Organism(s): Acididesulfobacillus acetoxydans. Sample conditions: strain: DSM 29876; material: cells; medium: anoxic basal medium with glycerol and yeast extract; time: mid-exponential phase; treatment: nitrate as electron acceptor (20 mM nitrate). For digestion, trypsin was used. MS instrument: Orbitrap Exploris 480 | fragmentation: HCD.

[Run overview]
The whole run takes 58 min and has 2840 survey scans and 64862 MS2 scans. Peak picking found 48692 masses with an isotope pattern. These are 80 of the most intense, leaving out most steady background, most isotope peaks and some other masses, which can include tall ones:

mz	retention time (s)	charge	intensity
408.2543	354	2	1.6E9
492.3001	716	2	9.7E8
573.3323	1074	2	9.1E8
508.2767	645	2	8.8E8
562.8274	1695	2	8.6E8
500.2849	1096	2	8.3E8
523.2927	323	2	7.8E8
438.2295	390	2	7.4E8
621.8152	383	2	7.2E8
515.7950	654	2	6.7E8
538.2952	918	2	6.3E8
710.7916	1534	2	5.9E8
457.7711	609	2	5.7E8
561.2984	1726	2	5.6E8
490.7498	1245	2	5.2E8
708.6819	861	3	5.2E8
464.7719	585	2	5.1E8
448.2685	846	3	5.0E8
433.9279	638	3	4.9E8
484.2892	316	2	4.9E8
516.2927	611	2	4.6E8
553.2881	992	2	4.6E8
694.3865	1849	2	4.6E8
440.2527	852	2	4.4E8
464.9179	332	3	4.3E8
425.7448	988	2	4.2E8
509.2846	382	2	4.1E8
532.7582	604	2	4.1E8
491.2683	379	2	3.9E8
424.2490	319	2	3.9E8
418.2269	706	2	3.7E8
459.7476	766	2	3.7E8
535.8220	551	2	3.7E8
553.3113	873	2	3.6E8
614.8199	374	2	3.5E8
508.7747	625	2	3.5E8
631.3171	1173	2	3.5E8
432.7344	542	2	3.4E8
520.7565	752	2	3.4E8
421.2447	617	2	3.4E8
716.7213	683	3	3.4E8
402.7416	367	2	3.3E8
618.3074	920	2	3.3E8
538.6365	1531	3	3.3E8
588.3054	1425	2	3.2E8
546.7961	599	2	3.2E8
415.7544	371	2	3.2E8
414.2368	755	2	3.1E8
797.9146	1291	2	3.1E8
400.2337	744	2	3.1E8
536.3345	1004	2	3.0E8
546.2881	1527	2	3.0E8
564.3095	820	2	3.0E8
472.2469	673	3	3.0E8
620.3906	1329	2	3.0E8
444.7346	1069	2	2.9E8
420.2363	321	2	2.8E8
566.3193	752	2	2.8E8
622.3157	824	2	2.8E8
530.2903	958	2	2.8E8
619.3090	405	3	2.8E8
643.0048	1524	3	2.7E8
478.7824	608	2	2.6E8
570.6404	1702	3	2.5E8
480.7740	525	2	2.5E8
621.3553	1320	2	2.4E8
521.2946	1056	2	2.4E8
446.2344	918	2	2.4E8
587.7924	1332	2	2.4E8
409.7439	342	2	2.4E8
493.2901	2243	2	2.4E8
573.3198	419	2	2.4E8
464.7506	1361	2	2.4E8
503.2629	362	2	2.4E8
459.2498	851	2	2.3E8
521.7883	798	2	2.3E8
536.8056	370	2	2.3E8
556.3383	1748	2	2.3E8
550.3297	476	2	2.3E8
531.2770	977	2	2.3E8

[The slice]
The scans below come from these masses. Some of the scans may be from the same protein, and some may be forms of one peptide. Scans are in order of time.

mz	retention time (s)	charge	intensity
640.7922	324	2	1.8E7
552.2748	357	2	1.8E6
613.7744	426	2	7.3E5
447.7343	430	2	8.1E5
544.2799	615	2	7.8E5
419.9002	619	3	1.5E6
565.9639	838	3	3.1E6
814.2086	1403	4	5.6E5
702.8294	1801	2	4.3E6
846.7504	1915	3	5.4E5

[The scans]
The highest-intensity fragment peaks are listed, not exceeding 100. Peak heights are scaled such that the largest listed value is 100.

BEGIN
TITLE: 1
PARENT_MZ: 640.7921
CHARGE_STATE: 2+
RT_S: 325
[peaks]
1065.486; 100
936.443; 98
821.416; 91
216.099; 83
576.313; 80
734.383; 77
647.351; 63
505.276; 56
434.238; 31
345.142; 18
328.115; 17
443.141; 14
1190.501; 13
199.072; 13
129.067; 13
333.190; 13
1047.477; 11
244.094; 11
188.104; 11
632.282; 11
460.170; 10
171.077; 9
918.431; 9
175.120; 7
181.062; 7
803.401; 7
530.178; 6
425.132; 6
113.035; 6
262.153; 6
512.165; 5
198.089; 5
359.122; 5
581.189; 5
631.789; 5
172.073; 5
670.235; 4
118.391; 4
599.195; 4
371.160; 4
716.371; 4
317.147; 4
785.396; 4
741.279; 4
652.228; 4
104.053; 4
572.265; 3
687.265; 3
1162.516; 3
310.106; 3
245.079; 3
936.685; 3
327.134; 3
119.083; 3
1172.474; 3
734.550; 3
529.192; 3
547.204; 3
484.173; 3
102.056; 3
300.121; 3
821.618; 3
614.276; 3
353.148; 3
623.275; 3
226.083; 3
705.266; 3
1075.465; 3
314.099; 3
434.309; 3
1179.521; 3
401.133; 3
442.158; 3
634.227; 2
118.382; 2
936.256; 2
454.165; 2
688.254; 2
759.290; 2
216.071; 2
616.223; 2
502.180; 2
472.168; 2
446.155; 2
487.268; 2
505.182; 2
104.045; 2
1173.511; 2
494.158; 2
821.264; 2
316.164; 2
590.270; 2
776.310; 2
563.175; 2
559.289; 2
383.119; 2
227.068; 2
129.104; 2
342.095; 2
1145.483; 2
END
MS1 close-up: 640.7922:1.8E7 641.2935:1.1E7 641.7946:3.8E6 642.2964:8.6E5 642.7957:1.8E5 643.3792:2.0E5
Proposed peptides:
  TNEDSSAAATASR: 99%
Annotation: 102.056 = immonium E, 175.120 = y_1, 188.104 = a_2, 198.089 = b_2-H2O, 199.072 = b_2-NH3, 216.099 = b_2, 226.083 = int(NE-H2O), 227.068 = int(ED-H2O), 244.094 = int(NE), 245.079 = int(ED), 262.153 = y_2, 316.164 = y_3-NH3, 317.147 = a_3, 327.134 = b_3-H2O, 328.115 = b_3-NH3, 333.190 = y_3, 345.142 = b_3, 359.122 = int(NED), 434.238 = y_4, 442.158 = b_4-H2O, 443.141 = b_4-NH3, 446.155 = int(NEDS), 460.170 = b_4, 487.268 = y_5-H2O, 505.276 = y_5, 529.192 = b_5-H2O, 530.178 = b_5-NH3, 547.204 = b_5, 559.289 = y_6-NH3, 576.313 = y_6, 590.270 = y_12 2+, 616.223 = b_6-H2O, 631.789 = prec-H2O 2+, 632.282 = prec-NH3 2+, 647.351 = y_7, 687.265 = b_7-H2O, 705.266 = b_7, 716.371 = y_8-H2O, 734.383 = y_8, 759.290 = b_8-NH3, 776.310 = b_8, 803.401 = y_9-H2O, 821.416 = y_9, 918.431 = y_10-H2O, 936.443 = y_10, 1047.477 = y_11-H2O, 1065.486 = y_11, 1179.521 = y_12

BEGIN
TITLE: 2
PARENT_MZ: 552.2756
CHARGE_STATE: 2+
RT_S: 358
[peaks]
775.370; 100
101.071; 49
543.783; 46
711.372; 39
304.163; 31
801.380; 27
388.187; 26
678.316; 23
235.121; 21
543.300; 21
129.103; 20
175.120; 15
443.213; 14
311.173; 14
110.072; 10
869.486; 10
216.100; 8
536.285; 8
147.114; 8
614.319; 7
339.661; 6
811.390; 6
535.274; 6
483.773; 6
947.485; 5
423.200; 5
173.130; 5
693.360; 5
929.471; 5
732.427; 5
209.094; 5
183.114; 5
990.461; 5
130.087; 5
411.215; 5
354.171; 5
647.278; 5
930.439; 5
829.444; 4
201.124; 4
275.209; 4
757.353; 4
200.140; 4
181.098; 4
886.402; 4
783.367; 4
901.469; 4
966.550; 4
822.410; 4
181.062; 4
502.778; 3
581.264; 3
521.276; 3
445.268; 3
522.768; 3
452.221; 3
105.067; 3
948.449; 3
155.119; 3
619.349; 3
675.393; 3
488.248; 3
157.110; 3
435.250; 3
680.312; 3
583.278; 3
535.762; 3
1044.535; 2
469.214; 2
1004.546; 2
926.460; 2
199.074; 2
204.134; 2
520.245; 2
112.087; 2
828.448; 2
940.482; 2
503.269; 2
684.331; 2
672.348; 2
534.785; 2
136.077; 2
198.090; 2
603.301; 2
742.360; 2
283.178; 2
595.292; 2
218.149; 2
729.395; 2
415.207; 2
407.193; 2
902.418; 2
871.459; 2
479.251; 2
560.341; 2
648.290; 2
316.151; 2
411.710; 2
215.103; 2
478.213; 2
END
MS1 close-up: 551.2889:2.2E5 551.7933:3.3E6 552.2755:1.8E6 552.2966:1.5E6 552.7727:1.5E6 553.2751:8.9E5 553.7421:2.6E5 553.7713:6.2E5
Proposed peptides:
  ISQPPEM[+15.9949]TGK: 99%
Annotation: 101.071 = immonium Q, 129.103 = y_1-H2O, 130.087 = y_1-NH3, 147.114 = y_1, 173.130 = a_2, 183.114 = b_2-H2O, 201.124 = b_2, 204.134 = y_2, 311.173 = b_3-H2O, 339.661 = y_6 2+, 388.187 = y_7 2+, 443.213 = y_8-H2O 2+, 452.221 = y_4, 581.264 = y_5, 614.319 = y_6-CH4SO, 678.316 = y_6, 711.372 = y_7-CH4SO, 757.353 = y_7-H2O, 775.370 = y_7, 886.402 = y_8-NH3, 926.460 = y_9-CH4SO, 990.461 = y_9

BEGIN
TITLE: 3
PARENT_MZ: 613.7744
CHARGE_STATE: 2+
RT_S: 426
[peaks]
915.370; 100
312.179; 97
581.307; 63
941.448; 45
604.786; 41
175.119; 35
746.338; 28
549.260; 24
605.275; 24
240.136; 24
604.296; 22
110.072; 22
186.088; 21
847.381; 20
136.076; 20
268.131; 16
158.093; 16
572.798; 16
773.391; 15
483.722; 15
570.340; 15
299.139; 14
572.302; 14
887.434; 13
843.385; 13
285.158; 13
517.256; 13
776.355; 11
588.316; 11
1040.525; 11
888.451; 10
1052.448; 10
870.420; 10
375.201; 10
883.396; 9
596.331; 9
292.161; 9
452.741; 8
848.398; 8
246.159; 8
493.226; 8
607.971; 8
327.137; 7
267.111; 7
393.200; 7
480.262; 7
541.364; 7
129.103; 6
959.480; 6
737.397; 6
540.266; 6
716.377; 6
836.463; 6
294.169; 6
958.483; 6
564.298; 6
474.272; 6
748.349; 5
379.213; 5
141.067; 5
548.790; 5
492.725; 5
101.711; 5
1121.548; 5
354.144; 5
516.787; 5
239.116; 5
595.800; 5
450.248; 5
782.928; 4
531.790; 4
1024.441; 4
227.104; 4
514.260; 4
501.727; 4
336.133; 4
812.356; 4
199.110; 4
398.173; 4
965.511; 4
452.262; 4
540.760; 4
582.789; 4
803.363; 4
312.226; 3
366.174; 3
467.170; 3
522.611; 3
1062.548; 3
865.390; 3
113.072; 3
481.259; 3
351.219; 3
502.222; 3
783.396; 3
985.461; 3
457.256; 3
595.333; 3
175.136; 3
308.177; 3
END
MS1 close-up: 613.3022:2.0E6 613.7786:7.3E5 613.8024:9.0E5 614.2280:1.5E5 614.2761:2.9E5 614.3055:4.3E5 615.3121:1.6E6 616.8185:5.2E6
Proposed peptides:
  YYAMDRDHR: 98%
Annotation: 110.072 = immonium H, 136.076 = immonium Y, 158.093 = y_1-NH3, 175.119 = y_1, 292.161 = y_4 2+, 294.169 = y_2-H2O, 299.139 = a_2, 312.179 = y_2, 327.137 = b_2, 398.173 = b_3, 812.356 = y_6-NH3, 883.396 = y_7-NH3, 915.370 = b_7
Another precursor seems to contribute: AGIHTPEESER, 2+, precursor 613.30. Ions: 379.213 = b_4, 480.262 = b_5, 746.338 = y_6, 847.381 = y_7

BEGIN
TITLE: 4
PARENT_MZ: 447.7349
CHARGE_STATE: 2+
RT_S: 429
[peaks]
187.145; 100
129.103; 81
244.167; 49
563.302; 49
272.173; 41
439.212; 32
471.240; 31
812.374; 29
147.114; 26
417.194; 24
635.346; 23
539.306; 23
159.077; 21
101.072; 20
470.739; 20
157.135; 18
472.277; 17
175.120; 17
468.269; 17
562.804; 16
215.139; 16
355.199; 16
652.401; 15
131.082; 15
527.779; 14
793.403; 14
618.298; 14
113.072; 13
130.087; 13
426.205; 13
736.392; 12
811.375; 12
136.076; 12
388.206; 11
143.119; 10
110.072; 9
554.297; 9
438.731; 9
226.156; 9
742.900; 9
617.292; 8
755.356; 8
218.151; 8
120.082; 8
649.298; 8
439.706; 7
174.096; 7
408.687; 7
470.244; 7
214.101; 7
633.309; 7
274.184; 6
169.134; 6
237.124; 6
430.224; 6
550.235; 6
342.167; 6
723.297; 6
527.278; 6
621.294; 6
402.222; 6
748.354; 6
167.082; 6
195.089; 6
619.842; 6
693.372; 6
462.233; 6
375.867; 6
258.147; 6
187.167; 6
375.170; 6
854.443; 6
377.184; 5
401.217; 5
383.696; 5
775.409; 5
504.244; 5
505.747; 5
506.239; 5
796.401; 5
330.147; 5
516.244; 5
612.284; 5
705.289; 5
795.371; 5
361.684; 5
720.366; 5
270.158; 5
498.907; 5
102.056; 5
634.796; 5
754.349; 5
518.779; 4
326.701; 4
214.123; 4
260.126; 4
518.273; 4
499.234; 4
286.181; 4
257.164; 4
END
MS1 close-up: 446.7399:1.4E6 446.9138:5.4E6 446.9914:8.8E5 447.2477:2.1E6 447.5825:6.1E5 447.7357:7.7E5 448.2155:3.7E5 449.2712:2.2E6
Proposed peptides:
  TGTYVEPK: 99%
Annotation: 102.056 = immonium E, 129.103 = y_1-H2O, 130.087 = y_1-NH3, 131.082 = a_2, 136.076 = immonium Y, 147.114 = y_1, 159.077 = b_2, 226.156 = y_2-H2O, 244.167 = y_2, 260.126 = b_3, 355.199 = y_3-H2O, 388.206 = y_7-H2O 2+, 438.731 = prec-H2O 2+, 472.277 = y_4, 504.244 = b_5-H2O, 635.346 = y_5, 720.366 = a_7, 736.392 = y_6, 748.354 = b_7, 775.409 = y_7-H2O, 793.403 = y_7
Another precursor seems to contribute: TLALKGHTDEPR, 3+, precursor 446.58. Ions: 175.120 = y_1, 215.139 = b_2, 272.173 = y_2, 401.217 = y_3, 516.244 = y_4, 617.292 = y_5, 754.349 = y_6, 811.375 = y_7

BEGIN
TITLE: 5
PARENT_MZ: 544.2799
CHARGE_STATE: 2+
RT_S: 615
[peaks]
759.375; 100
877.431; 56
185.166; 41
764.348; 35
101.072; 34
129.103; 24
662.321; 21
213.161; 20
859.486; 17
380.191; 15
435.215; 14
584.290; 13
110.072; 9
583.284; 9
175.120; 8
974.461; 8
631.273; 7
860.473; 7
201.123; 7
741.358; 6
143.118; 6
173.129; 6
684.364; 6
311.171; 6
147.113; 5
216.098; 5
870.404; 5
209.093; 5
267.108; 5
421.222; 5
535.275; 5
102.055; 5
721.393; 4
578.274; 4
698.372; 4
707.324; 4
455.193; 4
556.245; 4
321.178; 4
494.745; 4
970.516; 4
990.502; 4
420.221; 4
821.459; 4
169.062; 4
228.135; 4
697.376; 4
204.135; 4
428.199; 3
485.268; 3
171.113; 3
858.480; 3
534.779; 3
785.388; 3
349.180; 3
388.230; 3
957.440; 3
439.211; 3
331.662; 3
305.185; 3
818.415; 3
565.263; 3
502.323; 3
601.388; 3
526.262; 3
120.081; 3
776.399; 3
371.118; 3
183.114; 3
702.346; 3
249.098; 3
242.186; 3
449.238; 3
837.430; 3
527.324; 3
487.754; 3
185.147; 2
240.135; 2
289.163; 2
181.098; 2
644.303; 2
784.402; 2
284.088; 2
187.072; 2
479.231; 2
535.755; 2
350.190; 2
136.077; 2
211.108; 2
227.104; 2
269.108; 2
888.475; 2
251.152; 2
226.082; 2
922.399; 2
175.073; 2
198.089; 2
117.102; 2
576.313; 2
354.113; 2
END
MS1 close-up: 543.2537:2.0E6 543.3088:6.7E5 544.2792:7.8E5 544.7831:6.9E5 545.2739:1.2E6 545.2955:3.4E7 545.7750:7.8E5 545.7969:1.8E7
Compared with scan 2, the neutral mass is about 15.99 Da lighter. Shared peaks include that scan's b_2, y_1 and y_2. Shifted by that mass, divided by the ion's charge: that scan's y_5 to 565.263, y_6 to 662.321, y_6 2+ to 331.662, y_7 to 759.375, y_7 2+ to 380.191.
Proposed peptides:
  ISQPPEMTGK: 99%
Annotation: 101.072 = immonium Q, 102.055 = immonium E, 129.103 = y_1-H2O, 147.113 = y_1, 173.129 = a_2, 183.114 = b_2-H2O, 201.123 = b_2, 204.135 = y_2, 305.185 = y_3, 311.171 = b_3-H2O, 331.662 = y_6 2+, 380.191 = y_7 2+, 435.215 = y_8-H2O 2+, 535.275 = prec-H2O 2+, 535.755 = prec-NH3 2+, 556.245 = int(PPEMT), 565.263 = y_5, 644.303 = y_6-H2O, 662.321 = y_6, 741.358 = y_7-H2O, 759.375 = y_7, 870.404 = y_8-NH3, 957.440 = y_9-NH3, 974.461 = y_9

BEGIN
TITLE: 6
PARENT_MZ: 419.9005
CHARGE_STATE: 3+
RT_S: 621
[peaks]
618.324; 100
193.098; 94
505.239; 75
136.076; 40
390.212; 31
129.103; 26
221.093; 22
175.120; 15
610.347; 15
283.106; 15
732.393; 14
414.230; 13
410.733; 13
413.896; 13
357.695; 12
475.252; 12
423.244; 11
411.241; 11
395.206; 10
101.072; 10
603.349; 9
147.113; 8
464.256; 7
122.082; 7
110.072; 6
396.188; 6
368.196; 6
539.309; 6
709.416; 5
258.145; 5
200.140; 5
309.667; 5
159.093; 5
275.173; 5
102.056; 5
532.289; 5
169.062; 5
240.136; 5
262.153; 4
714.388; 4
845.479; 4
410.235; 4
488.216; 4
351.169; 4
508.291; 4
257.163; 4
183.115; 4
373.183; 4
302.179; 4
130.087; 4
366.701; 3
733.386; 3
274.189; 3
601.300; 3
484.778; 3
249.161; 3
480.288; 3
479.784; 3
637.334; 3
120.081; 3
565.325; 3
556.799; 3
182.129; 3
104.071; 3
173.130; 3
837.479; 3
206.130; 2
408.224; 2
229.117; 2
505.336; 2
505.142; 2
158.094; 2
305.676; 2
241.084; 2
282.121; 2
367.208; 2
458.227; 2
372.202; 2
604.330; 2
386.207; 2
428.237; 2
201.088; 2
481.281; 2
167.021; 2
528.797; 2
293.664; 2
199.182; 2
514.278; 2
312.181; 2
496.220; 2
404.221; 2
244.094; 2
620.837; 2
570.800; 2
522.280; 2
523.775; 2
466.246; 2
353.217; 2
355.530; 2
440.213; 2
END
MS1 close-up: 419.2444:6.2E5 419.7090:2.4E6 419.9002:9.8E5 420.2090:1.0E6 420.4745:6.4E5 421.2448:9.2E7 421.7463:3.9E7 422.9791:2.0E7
Proposed peptides:
  QGNLIEKAEQK: 99%
Annotation: 101.072 = a_1, 102.056 = immonium E, 129.103 = y_1-H2O, 130.087 = y_1-NH3, 147.113 = y_1, 158.094 = a_2, 169.062 = b_2-NH3, 257.163 = y_2-H2O, 258.145 = y_2-NH3, 275.173 = y_2, 282.121 = b_3-H2O, 283.106 = b_3-NH3, 293.664 = y_5-NH3 2+, 302.179 = y_5 2+, 357.695 = y_6-H2O 2+, 366.701 = y_6 2+, 386.207 = y_3-H2O, 395.206 = b_4-H2O, 396.188 = b_4-NH3, 404.221 = y_3, 413.896 = prec-H2O 3+, 414.230 = prec-NH3 3+, 423.244 = y_7 2+, 458.227 = y_4-NH3, 475.252 = y_4, 479.784 = y_8 2+, 480.288 = y_8 2+ iso1, 508.291 = b_5-H2O, 556.799 = y_10-NH3 2+, 565.325 = y_10 2+, 603.349 = y_5, 637.334 = b_6-H2O, 714.388 = y_6-H2O, 732.393 = y_6, 845.479 = y_7

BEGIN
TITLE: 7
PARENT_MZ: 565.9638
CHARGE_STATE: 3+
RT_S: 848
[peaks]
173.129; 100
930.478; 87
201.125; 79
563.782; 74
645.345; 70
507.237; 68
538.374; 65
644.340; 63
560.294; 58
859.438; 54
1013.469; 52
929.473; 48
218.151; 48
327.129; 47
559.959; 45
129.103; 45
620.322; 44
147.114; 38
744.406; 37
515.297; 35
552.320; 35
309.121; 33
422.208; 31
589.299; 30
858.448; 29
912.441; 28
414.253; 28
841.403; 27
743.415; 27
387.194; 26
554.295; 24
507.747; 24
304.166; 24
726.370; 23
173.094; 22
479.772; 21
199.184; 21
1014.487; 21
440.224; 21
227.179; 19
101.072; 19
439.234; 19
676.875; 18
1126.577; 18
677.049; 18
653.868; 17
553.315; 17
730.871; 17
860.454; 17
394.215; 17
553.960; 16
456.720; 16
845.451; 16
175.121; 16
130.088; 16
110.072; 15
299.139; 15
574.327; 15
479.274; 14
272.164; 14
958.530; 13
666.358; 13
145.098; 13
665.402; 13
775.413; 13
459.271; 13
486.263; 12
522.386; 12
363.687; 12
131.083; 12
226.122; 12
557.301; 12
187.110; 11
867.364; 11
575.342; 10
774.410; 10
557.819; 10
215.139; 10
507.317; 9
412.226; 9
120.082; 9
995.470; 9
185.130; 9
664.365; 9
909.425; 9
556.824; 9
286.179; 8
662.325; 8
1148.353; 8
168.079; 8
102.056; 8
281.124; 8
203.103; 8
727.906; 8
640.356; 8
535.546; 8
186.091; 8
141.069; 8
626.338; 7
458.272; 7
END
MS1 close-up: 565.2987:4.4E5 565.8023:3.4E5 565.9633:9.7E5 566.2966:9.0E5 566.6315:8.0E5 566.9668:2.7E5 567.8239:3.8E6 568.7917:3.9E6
Proposed peptides:
  QGGTLLITADHGNAEAK: 99%
Annotation: 101.072 = a_1, 102.056 = immonium E, 110.072 = immonium H, 129.103 = y_1-H2O, 130.088 = y_1-NH3, 147.114 = y_1, 168.079 = b_2-H2O, 186.091 = b_2, 201.125 = y_2-NH3, 218.151 = y_2, 286.179 = int(ITA), 327.129 = b_4-NH3, 363.687 = y_7 2+, 439.234 = b_5-H2O, 440.224 = b_5-NH3, 456.720 = y_9 2+, 507.237 = y_10 2+, 552.320 = b_6-H2O, 554.295 = b_11 2+, 559.959 = prec-H2O 3+, 560.294 = prec-NH3 3+, 563.782 = y_11 2+, 589.299 = y_6, 620.322 = y_12 2+, 665.402 = b_7-H2O, 676.875 = y_13 2+, 730.871 = b_15-H2O 2+, 775.413 = y_16-H2O 2+, 995.470 = y_10-H2O, 1013.469 = y_10
Another precursor seems to contribute: SLADVETPAAR, 2+, precursor 565.30. Ions: 175.121 = y_1, 272.164 = b_3, 515.297 = y_5, 644.340 = y_6, 929.473 = y_9

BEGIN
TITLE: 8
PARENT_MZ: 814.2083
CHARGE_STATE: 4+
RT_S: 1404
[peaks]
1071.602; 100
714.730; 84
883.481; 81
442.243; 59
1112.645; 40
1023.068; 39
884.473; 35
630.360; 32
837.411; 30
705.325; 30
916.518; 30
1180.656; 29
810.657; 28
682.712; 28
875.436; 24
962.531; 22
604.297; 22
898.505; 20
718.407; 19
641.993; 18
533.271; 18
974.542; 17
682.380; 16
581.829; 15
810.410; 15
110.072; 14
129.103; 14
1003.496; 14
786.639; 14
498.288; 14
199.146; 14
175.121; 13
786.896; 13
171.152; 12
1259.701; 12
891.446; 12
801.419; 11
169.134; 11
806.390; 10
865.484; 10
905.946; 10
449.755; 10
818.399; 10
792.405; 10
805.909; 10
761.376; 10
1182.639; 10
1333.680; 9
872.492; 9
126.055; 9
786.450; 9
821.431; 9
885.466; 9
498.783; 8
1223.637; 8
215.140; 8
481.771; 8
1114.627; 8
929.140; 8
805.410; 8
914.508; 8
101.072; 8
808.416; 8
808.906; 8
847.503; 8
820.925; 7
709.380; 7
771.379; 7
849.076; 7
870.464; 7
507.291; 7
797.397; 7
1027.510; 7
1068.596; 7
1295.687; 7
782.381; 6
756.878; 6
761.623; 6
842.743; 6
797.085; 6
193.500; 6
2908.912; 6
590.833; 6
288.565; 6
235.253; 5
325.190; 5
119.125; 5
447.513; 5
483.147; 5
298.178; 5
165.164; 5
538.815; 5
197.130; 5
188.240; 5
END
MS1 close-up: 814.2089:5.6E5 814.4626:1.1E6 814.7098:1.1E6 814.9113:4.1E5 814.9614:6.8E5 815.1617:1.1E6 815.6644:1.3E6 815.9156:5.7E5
Proposed peptides:
  VVIKDYPTPVPPPVQTVKDPSLPAGQQQVR: 90%
Annotation: 101.072 = immonium Q, 169.134 = int(PV-CO), 171.152 = a_2, 175.121 = y_1, 197.130 = int(PV), 199.146 = b_2, 298.178 = int(TPV), 325.190 = int(PVQ), 442.243 = y_8 2+, 449.755 = b_8-H2O 2+, 498.288 = b_9-H2O 2+, 498.783 = y_9 2+, 507.291 = b_9 2+, 581.829 = y_11-H2O 2+, 590.833 = y_11 2+, 682.380 = y_19 3+, 682.712 = y_19 3+ iso1, 714.730 = y_20 3+, 718.407 = b_6, 883.481 = y_8, 898.505 = b_8-H2O, 916.518 = b_8, 974.542 = y_18 2+, 1023.068 = y_19 2+, 1071.602 = y_20 2+, 1112.645 = b_10, 1180.656 = y_11, 1259.701 = y_24-H2O 2+, 1295.687 = y_12

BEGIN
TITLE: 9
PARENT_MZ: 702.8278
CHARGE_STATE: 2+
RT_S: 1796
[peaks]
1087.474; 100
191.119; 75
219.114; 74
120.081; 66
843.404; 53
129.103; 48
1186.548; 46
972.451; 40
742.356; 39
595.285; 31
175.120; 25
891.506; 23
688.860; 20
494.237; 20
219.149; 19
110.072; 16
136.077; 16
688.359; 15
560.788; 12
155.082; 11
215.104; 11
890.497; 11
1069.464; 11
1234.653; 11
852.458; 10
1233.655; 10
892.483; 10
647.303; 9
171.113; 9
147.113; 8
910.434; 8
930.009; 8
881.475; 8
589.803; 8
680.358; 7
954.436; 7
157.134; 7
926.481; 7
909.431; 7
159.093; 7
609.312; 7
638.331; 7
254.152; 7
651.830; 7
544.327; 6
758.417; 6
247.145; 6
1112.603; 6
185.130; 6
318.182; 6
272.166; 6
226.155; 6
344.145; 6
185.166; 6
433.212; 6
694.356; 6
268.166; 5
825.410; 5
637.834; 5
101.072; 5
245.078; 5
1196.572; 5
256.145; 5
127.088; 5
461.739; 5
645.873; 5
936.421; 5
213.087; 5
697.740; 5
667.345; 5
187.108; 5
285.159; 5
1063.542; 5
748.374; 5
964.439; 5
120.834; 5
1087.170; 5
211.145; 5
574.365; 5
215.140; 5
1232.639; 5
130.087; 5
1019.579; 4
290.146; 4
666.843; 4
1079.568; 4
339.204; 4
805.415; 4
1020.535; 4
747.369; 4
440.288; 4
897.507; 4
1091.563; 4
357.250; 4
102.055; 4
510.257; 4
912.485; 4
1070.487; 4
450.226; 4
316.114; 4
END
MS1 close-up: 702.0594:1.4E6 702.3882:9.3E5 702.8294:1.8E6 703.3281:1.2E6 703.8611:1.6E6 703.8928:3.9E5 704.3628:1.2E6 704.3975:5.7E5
Proposed peptides:
  AFVDETFTGFDR: 99%
Annotation: 102.055 = immonium E, 120.081 = immonium F, 175.120 = y_1, 187.108 = int(VD-CO), 191.119 = a_2, 215.104 = int(VD), 219.114 = b_2, 219.149 = int(FV-CO), 245.078 = int(DE), 247.145 = int(FV), 290.146 = y_2, 318.182 = b_3, 344.145 = int(VDE), 433.212 = b_4, 494.237 = y_4, 595.285 = y_5, 742.356 = y_6, 843.404 = y_7, 954.436 = y_8-H2O, 972.451 = y_8, 1069.464 = y_9-H2O, 1087.474 = y_9, 1186.548 = y_10

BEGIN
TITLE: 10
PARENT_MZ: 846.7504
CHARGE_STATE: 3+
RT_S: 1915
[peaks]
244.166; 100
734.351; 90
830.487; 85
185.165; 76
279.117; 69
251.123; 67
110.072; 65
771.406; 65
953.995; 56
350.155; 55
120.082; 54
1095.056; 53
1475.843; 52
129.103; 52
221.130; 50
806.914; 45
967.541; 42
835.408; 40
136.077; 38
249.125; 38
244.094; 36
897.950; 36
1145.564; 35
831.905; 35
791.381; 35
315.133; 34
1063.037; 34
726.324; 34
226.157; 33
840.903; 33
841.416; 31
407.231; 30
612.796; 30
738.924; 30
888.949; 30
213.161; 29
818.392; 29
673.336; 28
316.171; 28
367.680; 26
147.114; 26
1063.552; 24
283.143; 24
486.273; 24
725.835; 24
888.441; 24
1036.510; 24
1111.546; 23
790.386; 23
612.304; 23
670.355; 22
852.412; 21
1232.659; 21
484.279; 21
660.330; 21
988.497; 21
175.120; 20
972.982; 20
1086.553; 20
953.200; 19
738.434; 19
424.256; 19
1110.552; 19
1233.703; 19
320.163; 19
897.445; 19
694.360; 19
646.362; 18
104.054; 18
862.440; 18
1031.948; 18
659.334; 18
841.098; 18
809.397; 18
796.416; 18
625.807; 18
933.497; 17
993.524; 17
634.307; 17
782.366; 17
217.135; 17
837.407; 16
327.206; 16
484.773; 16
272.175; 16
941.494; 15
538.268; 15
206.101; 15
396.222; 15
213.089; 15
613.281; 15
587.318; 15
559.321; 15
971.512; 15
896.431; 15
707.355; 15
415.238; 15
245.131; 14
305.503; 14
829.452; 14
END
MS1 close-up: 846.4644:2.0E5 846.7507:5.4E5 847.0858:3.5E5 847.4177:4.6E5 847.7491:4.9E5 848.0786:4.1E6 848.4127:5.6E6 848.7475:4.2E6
Proposed peptides:
  MFAPFAVAPHDASFTITPQNTM[+15.9949]K: 90%
Annotation: 104.054 = immonium M, 110.072 = immonium H, 120.082 = immonium F, 129.103 = y_1-H2O, 147.114 = y_1, 251.123 = a_2, 279.117 = b_2, 350.155 = b_3, 367.680 = y_6 2+, 415.238 = int(PFAV), 486.273 = int(PFAVA), 670.355 = y_6-CH4SO, 734.351 = y_6, 771.406 = y_7-CH4SO, 835.408 = b_8, 852.412 = b_16 2+, 972.982 = y_18 2+, 1063.037 = y_20-CH4SO 2+, 1095.056 = y_20 2+

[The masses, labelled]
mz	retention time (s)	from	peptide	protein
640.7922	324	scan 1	TNEDSSAAATASR	gpmI
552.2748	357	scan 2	ISQPPEM[+15.9949]TGK	gpmI
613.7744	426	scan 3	YYAMDRDHR	gpmI
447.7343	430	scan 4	TGTYVEPK	Integrase (A0A8S0WQ76)
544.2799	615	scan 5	ISQPPEMTGK	gpmI
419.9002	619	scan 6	QGNLIEKAEQK	G5 domain protein (A0A8S0VYA3)
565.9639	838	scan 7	QGGTLLITADHGNAEAK	gpmI
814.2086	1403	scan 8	VVIKDYPTPVPPPVQTVKDPSLPAGQQQVR	G5 domain protein (A0A8S0VYA3)
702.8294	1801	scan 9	AFVDETFTGFDR	gpmI
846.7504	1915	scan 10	MFAPFAVAPHDASFTITPQNTM[+15.9949]K	G5 domain protein (A0A8S0VYA3)

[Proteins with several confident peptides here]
- Scans 1, 2, 3, 5, 7 and 9: 5 peptides of 2,3-bisphosphoglycerate-independent phosphoglycerate mutase (gpmI, A0A8S0X310). These scans cover residues 2-14, 199-207, 284-295, 446-462 and 512-521 of its 525 residues.
- Scans 6, 8 and 10: 3 peptides of G5 domain protein (DEACI_0788, A0A8S0VYA3). These scans cover residues 159-169, 196-218 and 425-454 of its 502 residues.